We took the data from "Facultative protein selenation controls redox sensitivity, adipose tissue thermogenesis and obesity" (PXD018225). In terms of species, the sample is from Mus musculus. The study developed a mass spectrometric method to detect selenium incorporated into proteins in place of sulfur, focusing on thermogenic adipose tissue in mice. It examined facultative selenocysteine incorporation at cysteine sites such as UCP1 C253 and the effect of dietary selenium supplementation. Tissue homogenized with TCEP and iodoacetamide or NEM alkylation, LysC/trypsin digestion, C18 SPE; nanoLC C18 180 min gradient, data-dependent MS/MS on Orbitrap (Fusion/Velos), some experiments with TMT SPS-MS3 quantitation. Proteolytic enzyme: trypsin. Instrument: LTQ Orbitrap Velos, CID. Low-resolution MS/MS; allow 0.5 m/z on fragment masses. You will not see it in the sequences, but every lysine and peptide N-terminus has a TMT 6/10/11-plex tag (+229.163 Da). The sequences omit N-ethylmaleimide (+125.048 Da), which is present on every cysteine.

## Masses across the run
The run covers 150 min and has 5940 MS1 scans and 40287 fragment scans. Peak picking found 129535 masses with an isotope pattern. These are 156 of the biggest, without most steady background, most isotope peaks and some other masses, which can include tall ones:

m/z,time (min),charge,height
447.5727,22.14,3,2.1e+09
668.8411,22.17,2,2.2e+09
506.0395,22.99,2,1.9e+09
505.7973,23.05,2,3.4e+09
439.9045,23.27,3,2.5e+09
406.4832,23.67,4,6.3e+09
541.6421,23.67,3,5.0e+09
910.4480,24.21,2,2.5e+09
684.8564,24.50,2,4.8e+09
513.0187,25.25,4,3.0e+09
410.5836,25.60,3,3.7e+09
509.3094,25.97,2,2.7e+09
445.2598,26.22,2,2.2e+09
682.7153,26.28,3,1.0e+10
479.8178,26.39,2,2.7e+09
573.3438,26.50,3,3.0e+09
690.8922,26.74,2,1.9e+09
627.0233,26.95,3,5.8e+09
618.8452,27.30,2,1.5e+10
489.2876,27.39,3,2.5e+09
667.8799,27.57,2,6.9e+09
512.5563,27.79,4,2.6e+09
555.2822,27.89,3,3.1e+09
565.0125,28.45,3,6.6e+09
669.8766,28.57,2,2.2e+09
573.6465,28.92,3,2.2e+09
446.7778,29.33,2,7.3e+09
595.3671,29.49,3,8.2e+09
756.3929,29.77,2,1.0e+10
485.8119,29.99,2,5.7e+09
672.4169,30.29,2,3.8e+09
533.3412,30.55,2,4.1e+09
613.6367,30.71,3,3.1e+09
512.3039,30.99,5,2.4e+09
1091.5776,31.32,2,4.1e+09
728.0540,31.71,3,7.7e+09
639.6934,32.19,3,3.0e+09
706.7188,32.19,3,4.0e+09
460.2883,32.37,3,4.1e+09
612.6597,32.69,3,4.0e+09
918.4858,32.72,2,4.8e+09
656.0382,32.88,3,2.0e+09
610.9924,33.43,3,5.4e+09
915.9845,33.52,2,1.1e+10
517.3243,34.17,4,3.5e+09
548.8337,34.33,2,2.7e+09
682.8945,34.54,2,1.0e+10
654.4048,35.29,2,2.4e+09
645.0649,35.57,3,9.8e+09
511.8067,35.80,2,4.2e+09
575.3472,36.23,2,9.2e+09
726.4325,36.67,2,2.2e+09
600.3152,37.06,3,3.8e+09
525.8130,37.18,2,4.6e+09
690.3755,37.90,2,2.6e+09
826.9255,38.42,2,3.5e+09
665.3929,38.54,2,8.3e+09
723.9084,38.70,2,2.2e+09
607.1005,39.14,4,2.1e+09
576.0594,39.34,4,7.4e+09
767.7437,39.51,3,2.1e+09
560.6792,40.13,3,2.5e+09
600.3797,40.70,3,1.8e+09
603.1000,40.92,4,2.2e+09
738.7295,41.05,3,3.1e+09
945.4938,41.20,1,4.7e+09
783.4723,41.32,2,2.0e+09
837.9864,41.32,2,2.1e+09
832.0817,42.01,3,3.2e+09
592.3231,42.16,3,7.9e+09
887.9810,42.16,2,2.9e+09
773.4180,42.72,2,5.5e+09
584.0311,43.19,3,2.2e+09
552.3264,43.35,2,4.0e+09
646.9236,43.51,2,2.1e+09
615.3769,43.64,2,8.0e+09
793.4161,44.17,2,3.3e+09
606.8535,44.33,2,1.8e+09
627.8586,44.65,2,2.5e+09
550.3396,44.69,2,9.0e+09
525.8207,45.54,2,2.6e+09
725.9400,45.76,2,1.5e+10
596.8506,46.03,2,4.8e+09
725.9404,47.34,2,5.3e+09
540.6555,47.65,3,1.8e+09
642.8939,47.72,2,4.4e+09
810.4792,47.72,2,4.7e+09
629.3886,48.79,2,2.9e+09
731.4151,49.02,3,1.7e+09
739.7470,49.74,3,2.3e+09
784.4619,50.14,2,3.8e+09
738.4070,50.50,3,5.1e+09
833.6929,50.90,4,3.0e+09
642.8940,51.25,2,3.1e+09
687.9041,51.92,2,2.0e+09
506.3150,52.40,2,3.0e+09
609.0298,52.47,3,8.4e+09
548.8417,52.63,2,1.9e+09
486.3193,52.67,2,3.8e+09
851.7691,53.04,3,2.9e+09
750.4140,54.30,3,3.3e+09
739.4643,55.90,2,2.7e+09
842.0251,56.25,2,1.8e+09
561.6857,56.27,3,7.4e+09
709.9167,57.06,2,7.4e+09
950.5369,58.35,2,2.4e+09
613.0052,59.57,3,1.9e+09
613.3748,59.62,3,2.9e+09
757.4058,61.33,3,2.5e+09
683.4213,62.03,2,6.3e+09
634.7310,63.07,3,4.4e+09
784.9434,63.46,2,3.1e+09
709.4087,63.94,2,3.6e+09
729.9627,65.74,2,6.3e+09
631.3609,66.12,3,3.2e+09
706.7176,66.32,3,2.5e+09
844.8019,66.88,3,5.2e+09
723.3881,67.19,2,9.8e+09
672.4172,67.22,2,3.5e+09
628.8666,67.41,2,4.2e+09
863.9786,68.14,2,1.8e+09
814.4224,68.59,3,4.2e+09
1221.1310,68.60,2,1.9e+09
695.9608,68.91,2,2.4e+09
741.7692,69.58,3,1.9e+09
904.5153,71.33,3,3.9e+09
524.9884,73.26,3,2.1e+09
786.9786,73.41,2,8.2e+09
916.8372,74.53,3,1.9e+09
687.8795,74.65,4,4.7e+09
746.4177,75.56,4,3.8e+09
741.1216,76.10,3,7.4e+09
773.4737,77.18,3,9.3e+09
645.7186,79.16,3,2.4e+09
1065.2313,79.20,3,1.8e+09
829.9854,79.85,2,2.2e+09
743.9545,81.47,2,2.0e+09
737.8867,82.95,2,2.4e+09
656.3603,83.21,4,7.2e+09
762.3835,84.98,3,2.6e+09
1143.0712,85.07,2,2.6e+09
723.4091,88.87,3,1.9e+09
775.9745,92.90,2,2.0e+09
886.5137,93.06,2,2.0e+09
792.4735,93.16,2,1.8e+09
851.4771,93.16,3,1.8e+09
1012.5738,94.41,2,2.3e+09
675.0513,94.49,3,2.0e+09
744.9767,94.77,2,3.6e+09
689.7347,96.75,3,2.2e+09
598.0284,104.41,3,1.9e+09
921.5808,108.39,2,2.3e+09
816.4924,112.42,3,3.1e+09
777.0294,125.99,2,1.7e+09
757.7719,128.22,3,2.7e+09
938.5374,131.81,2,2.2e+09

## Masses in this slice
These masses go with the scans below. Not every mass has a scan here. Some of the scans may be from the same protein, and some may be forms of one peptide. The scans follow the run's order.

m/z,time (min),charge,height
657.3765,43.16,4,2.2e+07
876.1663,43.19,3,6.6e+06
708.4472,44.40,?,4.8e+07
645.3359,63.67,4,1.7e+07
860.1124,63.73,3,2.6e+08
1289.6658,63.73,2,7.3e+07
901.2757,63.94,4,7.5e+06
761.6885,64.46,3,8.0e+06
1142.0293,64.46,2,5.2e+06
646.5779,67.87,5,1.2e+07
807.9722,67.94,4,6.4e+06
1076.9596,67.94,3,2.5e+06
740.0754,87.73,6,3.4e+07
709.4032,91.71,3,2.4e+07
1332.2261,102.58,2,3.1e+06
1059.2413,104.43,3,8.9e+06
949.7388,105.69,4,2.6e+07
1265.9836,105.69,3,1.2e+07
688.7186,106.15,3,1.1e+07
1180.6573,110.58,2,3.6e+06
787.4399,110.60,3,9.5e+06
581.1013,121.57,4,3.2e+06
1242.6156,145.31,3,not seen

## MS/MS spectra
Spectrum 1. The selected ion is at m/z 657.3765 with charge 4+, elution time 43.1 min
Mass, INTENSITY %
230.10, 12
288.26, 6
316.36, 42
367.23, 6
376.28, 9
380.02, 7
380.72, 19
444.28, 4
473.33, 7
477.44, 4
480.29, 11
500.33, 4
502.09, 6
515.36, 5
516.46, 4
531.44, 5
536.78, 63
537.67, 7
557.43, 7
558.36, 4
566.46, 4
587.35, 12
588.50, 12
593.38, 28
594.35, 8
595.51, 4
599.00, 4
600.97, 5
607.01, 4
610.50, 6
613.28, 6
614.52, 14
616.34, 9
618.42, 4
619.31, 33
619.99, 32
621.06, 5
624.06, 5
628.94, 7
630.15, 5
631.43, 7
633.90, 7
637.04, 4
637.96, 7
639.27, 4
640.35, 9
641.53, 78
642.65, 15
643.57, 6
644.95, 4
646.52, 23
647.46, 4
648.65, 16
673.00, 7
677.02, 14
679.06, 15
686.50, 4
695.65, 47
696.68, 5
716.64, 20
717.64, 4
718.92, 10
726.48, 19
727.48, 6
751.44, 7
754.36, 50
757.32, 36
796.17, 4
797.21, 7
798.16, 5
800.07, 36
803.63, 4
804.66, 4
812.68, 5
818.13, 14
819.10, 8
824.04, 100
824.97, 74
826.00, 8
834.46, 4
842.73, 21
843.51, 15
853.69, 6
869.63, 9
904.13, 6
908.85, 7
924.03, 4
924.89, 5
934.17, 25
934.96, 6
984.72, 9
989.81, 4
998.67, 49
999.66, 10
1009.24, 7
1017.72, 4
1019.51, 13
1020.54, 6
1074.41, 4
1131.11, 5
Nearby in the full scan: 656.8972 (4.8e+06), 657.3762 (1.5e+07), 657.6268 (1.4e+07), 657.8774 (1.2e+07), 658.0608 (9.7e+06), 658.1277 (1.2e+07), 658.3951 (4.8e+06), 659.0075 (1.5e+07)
What it could be:
#1 HLLPLTDRVDSFNEEVRK | 99%
Protein: Integrin beta-5 (Itgb5, O70309)
Fragment annotation:
y11³⁺	536.78
y17³⁺	754.36
b15²⁺	998.67
b10²⁺	695.65
y3²⁺	316.36
y8²⁺	619.31
b3	593.38
b14²⁺	934.17
y14³⁺	646.52
y16³⁺	716.64
y10²⁺	726.48
y4²⁺	380.72
y15³⁺	679.06
y9²⁺	677.02
y3-NH3	614.52
b7	1019.51
b2	480.29
b13²⁺	869.63
y1	376.28
b3 13C	594.35
y3	631.43
b7 13C	1020.54
b1	367.23
y15²⁺	1017.72

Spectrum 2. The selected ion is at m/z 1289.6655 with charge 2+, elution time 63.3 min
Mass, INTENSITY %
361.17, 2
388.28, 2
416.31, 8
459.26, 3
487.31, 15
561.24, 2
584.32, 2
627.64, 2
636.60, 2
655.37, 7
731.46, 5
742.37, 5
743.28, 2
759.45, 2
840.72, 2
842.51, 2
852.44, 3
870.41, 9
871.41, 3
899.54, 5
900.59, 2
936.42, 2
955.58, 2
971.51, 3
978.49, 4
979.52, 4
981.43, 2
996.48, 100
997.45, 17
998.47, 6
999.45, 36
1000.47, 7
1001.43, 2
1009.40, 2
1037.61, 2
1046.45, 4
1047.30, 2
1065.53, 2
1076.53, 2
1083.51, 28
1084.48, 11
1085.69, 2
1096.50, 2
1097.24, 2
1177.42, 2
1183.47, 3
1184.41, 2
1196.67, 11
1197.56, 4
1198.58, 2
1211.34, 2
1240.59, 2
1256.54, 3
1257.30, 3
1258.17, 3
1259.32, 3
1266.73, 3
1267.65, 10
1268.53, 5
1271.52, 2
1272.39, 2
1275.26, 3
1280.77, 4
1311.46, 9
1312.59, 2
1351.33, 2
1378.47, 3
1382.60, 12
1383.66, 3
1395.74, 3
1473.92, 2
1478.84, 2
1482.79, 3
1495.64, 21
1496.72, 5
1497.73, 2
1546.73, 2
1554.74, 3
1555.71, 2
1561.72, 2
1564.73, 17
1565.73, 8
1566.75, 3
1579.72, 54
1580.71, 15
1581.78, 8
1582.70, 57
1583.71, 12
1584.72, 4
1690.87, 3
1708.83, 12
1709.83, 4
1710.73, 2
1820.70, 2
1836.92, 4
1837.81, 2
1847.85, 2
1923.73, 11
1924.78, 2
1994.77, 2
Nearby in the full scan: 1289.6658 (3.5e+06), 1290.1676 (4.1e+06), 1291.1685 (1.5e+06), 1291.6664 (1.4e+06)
What it could be:
#1 DAAPASQEPSQALSPPAGLAEWR | 99%
Protein: Acyl-coenzyme A diphosphatase NUDT19 (Nudt19, P11930)
Fragment annotation:
y9	996.48
b14	1582.70
y15	1579.72
b8	999.45
y10	1083.51
b13	1495.64
b14-H2O	1564.73
y9 13C	997.45
y15 13C	1580.71
b3	487.31
y16	1708.83
b14 13C	1583.71
b12	1382.60
y10 13C	1084.48
y18	1923.73
y11	1196.67
y12	1267.65
b11	1311.46
b7	870.41
b2	416.31
b8 13C	1000.47
b5	655.37
b13 13C	1496.72
y12 13C	1268.53
y8	899.54
b6	742.37
y6	731.46
y11 13C	1197.56
y9-NH3	979.52
y20²⁺	1046.45
y9-H2O	978.49
y17	1836.92
parent-H2O²⁺	1280.77
y16 13C	1709.83
b12 13C	1383.66
a3	459.26
b10	1183.47
a14	1554.74
y14	1482.79
a8	971.51
b7-H2O	852.44
y16-H2O	1690.87
b7 13C	871.41
y13	1395.74
b8-H2O	981.43
a2	388.28
b11 13C	1312.59
b4	584.32
y4	561.24
a7	842.51
y10-H2O	1065.53
y8 13C	900.59
b17	1847.85
y18 13C	1924.78
b6 13C	743.28
y2	361.17
y17 13C	1837.81
b10 13C	1184.41

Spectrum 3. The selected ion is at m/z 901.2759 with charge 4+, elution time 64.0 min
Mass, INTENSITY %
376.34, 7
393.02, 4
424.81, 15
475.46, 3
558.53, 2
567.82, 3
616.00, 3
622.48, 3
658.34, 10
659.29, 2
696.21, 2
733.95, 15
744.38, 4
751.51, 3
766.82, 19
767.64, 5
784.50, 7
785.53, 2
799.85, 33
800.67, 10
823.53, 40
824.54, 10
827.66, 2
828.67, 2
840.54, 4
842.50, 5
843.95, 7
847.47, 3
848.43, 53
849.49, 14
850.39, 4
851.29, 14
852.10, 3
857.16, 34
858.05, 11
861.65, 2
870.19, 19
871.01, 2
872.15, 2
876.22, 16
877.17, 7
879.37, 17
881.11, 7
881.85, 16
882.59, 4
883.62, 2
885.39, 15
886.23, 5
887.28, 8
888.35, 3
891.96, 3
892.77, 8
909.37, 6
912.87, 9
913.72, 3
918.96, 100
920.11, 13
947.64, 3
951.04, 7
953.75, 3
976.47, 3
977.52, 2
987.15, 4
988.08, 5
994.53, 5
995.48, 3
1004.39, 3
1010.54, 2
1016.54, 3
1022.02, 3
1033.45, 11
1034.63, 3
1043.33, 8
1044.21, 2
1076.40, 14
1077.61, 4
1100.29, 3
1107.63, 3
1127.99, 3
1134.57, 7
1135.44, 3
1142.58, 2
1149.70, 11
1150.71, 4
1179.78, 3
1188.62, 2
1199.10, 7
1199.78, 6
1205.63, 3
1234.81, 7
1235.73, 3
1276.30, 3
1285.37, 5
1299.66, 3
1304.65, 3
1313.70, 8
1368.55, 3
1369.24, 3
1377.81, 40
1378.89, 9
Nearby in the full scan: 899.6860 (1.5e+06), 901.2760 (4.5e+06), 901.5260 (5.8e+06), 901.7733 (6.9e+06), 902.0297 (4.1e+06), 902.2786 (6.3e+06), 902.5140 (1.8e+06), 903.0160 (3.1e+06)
What it could be:
#1 TANLDKEVNKGDILVVATGQPEM[Oxidation]VK | 99%
Protein: C-1-tetrahydrofolate synthase, cytoplasmic (Mthfd1, Q922D8)
Fragment annotation:
b20³⁺	918.96
y5	848.43
b20²⁺	1377.81
b17³⁺	823.53
b18³⁺	857.16
b16³⁺	799.85
b15³⁺	766.82
b19³⁺	876.22
y5²⁺	424.81
b14³⁺	733.95
b24³⁺	1076.40
y5 13C	849.49
y7	1033.45
b15²⁺	1149.70
b23³⁺ or b13²⁺	1043.33
y8	1134.57
b5	744.38
y4	751.51
y3	622.48
y9	1205.63
y10	1304.65
y6	976.47
y8 13C	1135.44
y2	475.46
y7 13C	1034.63
y6 13C	977.52

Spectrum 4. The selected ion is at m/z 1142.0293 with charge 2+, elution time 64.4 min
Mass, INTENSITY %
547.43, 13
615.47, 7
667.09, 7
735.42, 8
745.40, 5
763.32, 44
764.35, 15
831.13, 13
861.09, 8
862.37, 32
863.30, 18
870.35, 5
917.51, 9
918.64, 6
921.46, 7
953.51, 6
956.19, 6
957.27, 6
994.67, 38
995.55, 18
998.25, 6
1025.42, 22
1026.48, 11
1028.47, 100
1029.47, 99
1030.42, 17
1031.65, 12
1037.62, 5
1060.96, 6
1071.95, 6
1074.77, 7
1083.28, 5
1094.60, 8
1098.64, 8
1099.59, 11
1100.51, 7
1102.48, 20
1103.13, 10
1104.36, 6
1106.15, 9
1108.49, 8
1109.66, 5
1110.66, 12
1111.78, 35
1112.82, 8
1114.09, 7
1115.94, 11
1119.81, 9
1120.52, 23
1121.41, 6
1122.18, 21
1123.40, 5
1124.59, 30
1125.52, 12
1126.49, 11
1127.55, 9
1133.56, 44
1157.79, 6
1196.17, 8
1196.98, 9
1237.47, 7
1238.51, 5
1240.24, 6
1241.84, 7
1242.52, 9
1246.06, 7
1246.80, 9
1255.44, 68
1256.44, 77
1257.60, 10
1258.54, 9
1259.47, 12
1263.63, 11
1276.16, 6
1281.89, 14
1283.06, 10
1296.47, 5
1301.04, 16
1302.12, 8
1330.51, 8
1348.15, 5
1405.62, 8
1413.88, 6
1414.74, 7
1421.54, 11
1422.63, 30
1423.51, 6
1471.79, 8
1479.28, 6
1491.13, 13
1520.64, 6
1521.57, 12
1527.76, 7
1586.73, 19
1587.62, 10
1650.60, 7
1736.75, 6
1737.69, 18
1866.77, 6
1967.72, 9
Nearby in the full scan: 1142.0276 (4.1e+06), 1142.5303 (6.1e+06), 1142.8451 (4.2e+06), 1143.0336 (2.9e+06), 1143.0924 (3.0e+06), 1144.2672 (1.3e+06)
What it could be:
#1 STESEVYDDGTNTFFWR | 90%
Protein: Phosphatidylserine synthase 2 (Ptdss2, Q9Z1X2)
Fragment annotation:
y8	1028.47
b9	1255.44
b5	763.32
b6	862.37
b7	1025.42
b6 13C	863.30
b5 13C	764.35
y11	1421.54
b7 13C	1026.48
y10	1258.54
a5	735.42
b9-H2O	1237.47
y14	1736.75
y12	1520.64
y6	870.35
b5-H2O	745.40

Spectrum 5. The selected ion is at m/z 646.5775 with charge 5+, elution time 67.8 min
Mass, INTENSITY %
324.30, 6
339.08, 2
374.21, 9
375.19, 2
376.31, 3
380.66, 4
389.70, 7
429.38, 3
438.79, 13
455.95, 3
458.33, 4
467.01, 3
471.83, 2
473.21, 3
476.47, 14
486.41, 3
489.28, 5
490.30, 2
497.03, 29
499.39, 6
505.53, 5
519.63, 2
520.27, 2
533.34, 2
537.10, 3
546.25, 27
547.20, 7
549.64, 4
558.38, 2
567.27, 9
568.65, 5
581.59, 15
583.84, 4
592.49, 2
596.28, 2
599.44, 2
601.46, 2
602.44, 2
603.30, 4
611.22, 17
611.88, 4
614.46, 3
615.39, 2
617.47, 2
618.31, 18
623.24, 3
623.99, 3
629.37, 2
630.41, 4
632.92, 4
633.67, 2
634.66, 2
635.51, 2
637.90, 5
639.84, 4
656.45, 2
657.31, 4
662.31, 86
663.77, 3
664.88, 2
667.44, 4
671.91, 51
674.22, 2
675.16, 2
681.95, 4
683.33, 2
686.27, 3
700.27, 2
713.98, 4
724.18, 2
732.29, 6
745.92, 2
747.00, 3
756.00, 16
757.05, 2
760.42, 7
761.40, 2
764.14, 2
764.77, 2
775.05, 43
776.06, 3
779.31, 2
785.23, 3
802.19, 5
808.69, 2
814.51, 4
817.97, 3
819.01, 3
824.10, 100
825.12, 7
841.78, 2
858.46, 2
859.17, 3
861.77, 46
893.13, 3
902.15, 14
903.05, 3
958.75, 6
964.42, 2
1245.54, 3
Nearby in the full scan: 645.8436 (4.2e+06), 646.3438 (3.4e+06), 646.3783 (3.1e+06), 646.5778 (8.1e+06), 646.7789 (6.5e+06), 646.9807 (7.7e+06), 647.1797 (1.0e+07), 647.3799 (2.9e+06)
What it could be:
#1 AKHDQQFLSLKPIAGFITGDQAR | 99%
Protein: Intersectin-1 (Itsn1, Q9Z0R4)
Fragment annotation:
b16³⁺	824.10
b11³⁺	662.31
b17³⁺	861.77
b15³⁺	775.05
y5	546.25
b14³⁺	756.00
y15²⁺	902.15
y3	374.21
y5 13C	547.20
y7	760.42
y16²⁺	958.75
y4	489.28
y12	1245.54
y7 13C	761.40
y3 13C	375.19

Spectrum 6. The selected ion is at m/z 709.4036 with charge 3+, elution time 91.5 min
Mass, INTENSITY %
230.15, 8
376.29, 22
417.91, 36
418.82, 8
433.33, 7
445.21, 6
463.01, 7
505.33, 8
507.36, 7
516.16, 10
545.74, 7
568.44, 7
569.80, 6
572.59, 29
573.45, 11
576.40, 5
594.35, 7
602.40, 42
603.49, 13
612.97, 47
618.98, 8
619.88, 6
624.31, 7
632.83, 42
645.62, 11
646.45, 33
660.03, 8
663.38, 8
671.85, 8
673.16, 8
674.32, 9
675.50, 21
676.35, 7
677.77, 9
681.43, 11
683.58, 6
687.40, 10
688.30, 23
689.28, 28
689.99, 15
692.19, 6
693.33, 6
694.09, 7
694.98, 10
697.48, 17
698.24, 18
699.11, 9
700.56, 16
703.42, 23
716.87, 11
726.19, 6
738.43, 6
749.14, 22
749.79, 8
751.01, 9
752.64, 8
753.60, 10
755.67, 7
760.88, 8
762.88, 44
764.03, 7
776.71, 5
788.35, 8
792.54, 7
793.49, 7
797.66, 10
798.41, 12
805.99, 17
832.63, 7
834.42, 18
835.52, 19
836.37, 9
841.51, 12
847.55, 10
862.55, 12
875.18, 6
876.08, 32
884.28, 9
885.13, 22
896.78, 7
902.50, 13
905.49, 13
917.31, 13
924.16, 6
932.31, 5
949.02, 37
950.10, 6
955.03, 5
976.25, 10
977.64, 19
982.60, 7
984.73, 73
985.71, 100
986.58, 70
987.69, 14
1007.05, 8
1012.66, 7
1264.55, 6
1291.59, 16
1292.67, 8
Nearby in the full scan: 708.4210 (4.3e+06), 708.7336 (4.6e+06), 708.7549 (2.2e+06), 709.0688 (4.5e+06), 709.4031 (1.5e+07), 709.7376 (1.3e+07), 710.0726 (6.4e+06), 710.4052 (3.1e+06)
What it could be: not identified

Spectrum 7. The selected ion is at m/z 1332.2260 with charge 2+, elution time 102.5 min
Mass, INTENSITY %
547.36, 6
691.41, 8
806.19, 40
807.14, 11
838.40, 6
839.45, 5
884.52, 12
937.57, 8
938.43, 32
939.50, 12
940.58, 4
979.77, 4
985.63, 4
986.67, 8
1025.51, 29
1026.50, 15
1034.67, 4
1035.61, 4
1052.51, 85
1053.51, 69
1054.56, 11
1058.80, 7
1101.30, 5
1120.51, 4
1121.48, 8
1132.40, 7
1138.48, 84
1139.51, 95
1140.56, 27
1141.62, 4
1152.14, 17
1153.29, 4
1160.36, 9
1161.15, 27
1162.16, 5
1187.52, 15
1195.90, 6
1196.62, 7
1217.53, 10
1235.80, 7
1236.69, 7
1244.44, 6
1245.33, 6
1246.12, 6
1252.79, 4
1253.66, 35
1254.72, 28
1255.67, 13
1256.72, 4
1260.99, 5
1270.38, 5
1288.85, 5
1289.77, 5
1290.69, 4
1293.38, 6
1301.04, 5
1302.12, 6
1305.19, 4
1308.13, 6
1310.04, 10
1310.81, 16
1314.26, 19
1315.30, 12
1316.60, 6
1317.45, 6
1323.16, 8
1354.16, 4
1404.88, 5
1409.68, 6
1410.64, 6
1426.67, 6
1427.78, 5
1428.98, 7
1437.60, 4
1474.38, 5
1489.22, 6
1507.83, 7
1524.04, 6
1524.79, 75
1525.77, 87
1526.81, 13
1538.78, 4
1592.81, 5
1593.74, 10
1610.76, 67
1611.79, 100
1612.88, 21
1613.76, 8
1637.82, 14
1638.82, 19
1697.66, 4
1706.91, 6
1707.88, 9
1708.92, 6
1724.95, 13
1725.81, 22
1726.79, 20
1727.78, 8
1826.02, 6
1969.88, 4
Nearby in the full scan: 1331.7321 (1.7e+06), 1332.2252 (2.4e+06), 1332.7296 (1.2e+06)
What it could be:
#1 LGFGSFVDKDISPFSYTAPR with an M+1 precursor | 99%
Protein: Integrin beta-5 (Itgb5, O70309)
Fragment annotation:
b10 13C	1525.77
b8	1052.51
y10	1138.48
b10	1524.79
b8 13C	1053.51
y12	1610.76
y12²⁺	806.19
y11	1253.66
y8	938.43
y9	1025.51
y11 13C	1254.72
y13	1725.81
y13 13C	1726.79
y9 13C	1026.50
b11	1637.82
b12	1724.95
y8 13C	939.50
y12-NH3	1593.74
b12-NH3 or y13-H2O	1707.88
b7	937.57
y15²⁺	986.67
y10-NH3	1121.48
b5	691.41
b10-NH3	1507.83
b9	1409.68
b12-H2O	1706.91
b9 13C	1410.64
b3	547.36
b6	838.40
y12-H2O	1592.81
y10-H2O	1120.51
b8-H2O	1034.67

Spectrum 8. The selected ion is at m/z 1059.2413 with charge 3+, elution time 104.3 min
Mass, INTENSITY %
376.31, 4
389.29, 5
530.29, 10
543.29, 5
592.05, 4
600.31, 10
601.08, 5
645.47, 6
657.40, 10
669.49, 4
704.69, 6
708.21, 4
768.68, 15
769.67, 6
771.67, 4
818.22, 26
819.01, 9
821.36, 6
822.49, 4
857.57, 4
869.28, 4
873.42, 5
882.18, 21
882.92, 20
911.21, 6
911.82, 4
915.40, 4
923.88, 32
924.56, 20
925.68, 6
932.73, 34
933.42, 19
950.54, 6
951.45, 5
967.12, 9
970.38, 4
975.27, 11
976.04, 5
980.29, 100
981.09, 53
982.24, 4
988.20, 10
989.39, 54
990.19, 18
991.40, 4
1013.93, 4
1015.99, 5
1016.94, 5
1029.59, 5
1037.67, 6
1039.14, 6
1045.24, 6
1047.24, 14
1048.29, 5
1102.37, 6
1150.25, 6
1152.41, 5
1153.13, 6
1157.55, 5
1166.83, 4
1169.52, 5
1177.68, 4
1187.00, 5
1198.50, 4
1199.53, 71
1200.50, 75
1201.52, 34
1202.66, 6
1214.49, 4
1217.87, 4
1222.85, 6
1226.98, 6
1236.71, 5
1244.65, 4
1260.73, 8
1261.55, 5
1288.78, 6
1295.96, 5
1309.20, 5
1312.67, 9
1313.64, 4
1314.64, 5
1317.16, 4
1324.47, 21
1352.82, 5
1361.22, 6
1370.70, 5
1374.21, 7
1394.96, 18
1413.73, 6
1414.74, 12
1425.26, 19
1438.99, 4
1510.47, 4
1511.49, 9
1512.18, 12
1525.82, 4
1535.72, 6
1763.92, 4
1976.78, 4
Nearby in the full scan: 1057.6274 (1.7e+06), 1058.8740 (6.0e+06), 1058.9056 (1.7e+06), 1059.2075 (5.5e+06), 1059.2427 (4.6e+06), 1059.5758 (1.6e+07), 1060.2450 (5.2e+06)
What it could be:
#1 KDEFPFALEVQTLPQTCDGPK | 99%
Protein: Alpha-2-macroglobulin (A2M, Q7SIH1, Bos taurus), a common contaminant
Fragment annotation:
b13-H2O²⁺	980.29
y8	1199.53
b13²⁺	989.39
b12²⁺	932.73
b12-H2O²⁺ or b12-NH3²⁺	923.88
b10²⁺	818.22
b11²⁺	882.18
y14-H2O²⁺ or y14-NH3²⁺	933.42
b9²⁺	768.68
y8²⁺	600.31
y3	530.29
y9	1312.67
y10	1413.73
b6	1222.85
b9	1535.72
y4	645.47
b14²⁺	1037.67
b16²⁺	1152.41
y5	873.42
y1	376.31
y9 13C	1313.64
y11²⁺	771.67

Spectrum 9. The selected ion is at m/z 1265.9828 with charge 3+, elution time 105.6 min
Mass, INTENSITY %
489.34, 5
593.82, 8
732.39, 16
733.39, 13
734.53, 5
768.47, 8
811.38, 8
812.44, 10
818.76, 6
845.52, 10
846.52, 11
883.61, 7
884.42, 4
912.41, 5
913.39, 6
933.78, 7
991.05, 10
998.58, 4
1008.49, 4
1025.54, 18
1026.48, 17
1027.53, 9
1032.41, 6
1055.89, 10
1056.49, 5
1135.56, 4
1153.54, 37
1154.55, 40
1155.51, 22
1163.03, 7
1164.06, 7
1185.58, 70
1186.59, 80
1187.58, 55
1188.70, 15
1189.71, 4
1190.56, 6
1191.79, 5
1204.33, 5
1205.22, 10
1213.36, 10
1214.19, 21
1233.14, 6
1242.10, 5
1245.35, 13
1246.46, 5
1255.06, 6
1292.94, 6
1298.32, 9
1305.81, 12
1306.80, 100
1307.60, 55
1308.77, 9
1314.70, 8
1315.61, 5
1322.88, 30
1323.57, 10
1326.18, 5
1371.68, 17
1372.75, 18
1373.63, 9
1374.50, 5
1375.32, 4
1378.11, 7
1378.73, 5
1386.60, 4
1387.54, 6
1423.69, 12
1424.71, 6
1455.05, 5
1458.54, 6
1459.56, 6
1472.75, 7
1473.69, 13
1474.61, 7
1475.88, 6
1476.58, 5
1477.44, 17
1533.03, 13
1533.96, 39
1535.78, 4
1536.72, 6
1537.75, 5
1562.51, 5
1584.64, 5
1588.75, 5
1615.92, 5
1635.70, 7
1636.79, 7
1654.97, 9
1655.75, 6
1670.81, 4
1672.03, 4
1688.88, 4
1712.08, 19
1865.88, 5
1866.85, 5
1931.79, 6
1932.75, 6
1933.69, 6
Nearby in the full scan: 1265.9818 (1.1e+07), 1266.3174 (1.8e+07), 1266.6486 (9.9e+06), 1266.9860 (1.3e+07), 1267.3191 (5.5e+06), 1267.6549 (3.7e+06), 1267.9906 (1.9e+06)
What it could be:
#1 SHDEITIQPGDIVMVDESQTGEPGWLGGELK | 99%
Protein: Intersectin-1 (Itsn1, Q9Z0R4)
Fragment annotation:
y9	1185.58
b8	1153.54
y11 13C	1372.75
b7	1025.54
y11	1371.68
y5	732.39
y21²⁺	1245.35
b26²⁺	1533.03
y6	845.52
b20²⁺	1213.36
y9²⁺	593.82
b5	811.38
b12²⁺	768.47
y10	1314.70
y12	1472.75
y2	489.34
y10 13C	1315.61
b6	912.41
b12	1535.78
y14-NH3	1670.81
b8-H2O	1135.56

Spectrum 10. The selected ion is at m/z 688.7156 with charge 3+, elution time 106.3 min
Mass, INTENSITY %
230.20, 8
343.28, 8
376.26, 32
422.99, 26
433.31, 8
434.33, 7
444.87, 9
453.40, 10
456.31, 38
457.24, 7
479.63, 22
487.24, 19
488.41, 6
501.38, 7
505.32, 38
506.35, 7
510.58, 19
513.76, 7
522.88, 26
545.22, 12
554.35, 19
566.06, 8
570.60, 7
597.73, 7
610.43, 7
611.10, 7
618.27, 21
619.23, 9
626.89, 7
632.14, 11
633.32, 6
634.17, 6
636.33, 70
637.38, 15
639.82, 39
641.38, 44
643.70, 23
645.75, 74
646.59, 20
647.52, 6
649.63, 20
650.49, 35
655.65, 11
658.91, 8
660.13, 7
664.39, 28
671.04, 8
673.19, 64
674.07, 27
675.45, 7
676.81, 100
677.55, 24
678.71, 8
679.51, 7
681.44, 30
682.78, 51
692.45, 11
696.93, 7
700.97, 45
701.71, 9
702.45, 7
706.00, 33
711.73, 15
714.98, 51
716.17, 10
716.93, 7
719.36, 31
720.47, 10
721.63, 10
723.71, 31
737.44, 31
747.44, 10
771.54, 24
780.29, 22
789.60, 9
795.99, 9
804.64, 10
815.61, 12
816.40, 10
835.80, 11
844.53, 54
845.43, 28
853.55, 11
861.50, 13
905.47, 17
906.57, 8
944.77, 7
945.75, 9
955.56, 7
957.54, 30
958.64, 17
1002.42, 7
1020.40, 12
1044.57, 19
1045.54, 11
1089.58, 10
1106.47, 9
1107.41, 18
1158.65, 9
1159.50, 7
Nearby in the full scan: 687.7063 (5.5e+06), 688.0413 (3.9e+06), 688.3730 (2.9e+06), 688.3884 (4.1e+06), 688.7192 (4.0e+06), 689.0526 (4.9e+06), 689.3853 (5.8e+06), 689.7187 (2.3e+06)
What it could be:
#1 ILPQYLSN[Ammonia-loss]WTMEK | 65%
#2 something unlisted | 35%
Protein: Apoptosis-inducing factor 1, mitochondrial (Aifm1, Q9Z0X1), if the peptide is right
Fragment annotation:
y3	636.33
b5	844.53
parent-H2O³⁺	682.78
b10²⁺	714.98
b2	456.31
y2	505.32
b10-H2O²⁺	706.00
y1	376.26
y4	737.44
b6	957.54
b4	681.44
b5 13C	845.43
b9²⁺ or b4-NH3	664.39
b7²⁺	522.88
b11-H2O²⁺	771.54
b6²⁺	479.63
b7	1044.57
y7²⁺	554.35
b6 13C	958.64
y5-H2O	905.47
y3 13C	637.38
y12²⁺	861.50
y6	1020.40
b7 13C	1045.54
y9²⁺	692.45
b1	343.28
y5-H2O 13C	906.57
b2 13C	457.24
b7-H2O²⁺	513.76
y8²⁺	611.10
y2 13C	506.35

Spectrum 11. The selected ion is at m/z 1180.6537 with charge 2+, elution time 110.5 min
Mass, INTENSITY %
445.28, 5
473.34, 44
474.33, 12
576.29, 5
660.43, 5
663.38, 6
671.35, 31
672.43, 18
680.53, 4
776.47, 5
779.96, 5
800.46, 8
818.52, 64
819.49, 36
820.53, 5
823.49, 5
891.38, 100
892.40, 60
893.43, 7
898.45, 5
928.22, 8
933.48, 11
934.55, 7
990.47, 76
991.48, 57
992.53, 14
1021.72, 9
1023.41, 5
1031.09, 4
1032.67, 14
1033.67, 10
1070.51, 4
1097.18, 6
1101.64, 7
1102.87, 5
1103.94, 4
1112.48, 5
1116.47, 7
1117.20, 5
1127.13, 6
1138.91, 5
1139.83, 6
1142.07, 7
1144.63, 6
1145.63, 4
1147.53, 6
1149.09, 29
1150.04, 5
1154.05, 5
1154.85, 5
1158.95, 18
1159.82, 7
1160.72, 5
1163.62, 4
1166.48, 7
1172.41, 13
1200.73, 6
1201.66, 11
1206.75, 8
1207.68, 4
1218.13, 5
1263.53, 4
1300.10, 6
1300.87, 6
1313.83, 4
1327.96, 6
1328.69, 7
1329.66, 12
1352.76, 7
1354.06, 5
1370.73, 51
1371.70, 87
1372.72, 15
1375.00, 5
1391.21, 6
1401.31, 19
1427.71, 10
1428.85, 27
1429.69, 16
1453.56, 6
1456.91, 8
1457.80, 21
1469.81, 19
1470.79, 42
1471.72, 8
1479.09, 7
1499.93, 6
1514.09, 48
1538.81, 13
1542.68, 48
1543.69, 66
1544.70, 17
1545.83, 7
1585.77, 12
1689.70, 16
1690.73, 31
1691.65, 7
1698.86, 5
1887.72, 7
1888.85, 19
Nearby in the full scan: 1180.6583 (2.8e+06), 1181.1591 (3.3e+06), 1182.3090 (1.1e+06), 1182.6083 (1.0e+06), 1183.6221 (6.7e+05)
What it could be:
#1 TNMSLDVPLQVDFPTPK | 99%
Protein: Amyloid beta precursor protein binding family B member 2 (Apbb2, Q9DBR4)
Fragment annotation:
b6	891.38
b7	990.47
y5	818.52
b6 13C	892.40
b7 13C	991.48
y10	1370.73
b12	1542.68
y2	473.34
y5 13C	819.49
y4	671.35
y11	1469.81
y4 13C	672.43
b13	1689.70
y7	1032.67
parent-NH3²⁺	1172.41
y2 13C	474.33
y6	933.48
y7 13C	1033.67
b11	1427.71
y5-H2O	800.46
b10	1328.69
y6 13C	934.55
y10-H2O	1352.76
b4	663.38
b9	1200.73
b3	576.29
b5	776.47
b2	445.28
b8-NH3	1070.51

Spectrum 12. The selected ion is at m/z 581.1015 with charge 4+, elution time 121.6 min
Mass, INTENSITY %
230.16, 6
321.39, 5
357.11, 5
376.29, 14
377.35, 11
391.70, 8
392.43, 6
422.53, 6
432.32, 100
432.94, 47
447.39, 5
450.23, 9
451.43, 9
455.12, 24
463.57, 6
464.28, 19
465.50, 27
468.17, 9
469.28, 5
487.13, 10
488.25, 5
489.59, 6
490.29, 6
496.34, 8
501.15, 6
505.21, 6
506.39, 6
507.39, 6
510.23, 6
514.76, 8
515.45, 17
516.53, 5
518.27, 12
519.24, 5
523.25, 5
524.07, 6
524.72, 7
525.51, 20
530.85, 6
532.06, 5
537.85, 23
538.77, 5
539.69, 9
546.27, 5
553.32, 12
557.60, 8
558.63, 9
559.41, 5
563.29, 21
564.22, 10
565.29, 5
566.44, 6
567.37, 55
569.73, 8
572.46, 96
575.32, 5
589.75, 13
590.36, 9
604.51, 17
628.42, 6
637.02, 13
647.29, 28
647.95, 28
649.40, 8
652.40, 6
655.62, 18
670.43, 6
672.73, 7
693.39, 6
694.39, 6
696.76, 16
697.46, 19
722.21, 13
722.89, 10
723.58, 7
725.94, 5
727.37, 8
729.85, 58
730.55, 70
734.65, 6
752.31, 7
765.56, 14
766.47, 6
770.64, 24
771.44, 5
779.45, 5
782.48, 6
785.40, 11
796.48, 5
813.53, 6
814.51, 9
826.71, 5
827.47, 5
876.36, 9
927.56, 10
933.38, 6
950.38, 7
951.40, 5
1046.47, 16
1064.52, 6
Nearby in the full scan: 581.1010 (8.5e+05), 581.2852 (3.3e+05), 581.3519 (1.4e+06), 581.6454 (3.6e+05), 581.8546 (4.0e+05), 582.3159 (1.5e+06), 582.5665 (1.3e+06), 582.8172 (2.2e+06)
What it could be:
#1 RGLLLFVDEADAFLRK | 99%
Protein: ATPase family AAA domain-containing protein 3A (Atad3a, Q925I1)
Fragment annotation:
y5²⁺ or y9³⁺	432.32
b8²⁺	572.46
b11²⁺	729.85
y9²⁺	647.29
b6²⁺	465.50
y11²⁺	770.64
y7²⁺	525.51
y10²⁺	696.76
b12²⁺ or b5-NH3	765.56
y1	376.29
b9²⁺	637.02
y8²⁺ or y13³⁺	589.75
b7²⁺	514.76
b5	782.48

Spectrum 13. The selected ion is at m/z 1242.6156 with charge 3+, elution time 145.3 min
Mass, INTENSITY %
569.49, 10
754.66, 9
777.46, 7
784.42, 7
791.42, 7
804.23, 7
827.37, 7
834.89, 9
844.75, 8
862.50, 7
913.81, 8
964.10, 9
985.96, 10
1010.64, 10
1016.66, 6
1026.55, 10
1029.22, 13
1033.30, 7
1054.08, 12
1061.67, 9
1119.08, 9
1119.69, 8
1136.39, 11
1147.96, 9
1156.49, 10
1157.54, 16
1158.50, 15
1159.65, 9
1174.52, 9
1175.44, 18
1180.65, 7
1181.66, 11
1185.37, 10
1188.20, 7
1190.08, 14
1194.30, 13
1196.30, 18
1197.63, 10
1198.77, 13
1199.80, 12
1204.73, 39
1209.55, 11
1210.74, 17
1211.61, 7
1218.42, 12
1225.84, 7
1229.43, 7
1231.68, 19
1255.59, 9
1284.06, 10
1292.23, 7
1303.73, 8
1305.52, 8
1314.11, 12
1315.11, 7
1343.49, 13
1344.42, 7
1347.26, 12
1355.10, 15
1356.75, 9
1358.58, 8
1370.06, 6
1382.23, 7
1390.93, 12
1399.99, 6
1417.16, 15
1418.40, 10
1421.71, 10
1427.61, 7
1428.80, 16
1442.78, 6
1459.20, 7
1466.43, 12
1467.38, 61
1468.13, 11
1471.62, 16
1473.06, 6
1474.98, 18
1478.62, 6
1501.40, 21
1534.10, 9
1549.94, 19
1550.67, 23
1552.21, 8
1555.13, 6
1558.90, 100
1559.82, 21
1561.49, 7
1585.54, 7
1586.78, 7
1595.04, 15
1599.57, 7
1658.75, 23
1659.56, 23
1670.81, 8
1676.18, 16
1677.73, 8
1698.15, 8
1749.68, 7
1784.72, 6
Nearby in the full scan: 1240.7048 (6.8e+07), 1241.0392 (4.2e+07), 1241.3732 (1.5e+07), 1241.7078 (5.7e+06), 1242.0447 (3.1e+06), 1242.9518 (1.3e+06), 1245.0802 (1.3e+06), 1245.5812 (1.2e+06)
What it could be: none found

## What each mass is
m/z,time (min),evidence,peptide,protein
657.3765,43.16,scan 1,HLLPLTDRVDSFNEEVRK,Itgb5
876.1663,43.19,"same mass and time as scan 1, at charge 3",HLLPLTDRVDSFNEEVRK,Itgb5
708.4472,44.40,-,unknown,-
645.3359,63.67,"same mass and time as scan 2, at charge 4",DAAPASQEPSQALSPPAGLAEWR,Nudt19
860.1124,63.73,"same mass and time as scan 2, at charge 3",DAAPASQEPSQALSPPAGLAEWR,Nudt19
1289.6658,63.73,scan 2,DAAPASQEPSQALSPPAGLAEWR,Nudt19
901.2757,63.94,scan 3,TANLDKEVNKGDILVVATGQPEM[Oxidation]VK,Mthfd1
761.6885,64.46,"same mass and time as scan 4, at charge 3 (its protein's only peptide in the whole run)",STESEVYDDGTNTFFWR,Ptdss2 (rests on one peptide)
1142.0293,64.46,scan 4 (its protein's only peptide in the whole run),STESEVYDDGTNTFFWR,Ptdss2 (rests on one peptide)
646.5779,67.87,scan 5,AKHDQQFLSLKPIAGFITGDQAR,Itsn1
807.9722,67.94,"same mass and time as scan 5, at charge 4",AKHDQQFLSLKPIAGFITGDQAR,Itsn1
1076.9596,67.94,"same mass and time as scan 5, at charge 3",AKHDQQFLSLKPIAGFITGDQAR,Itsn1
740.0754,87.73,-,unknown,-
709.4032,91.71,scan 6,unknown,-
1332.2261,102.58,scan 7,LGFGSFVDKDISPFSYTAPR with an M+1 precursor,Itgb5
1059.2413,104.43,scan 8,KDEFPFALEVQTLPQTCDGPK,"A2M of Bos taurus, a contaminant"
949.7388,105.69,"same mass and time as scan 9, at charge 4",SHDEITIQPGDIVMVDESQTGEPGWLGGELK,Itsn1
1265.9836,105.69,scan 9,SHDEITIQPGDIVMVDESQTGEPGWLGGELK,Itsn1
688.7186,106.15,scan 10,ILPQYLSN[Ammonia-loss]WTMEK (uncertain),"Aifm1, if the peptide is right"
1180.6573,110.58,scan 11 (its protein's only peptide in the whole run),TNMSLDVPLQVDFPTPK,Apbb2 (rests on one peptide)
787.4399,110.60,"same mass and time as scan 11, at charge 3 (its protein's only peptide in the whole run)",TNMSLDVPLQVDFPTPK,Apbb2 (rests on one peptide)
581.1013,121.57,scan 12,RGLLLFVDEADAFLRK,Atad3a
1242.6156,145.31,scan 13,unknown,-

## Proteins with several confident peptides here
- Scans 1 and 7: 2 peptides of Integrin beta-5 (Itgb5, O70309). These scans cover residues 177-196 and 219-236 of its 798 residues.
- Scans 5 and 9: 2 peptides of Intersectin-1 (Itsn1, Q9Z0R4). These scans cover residues 23-45 and 753-783 of its 1714 residues.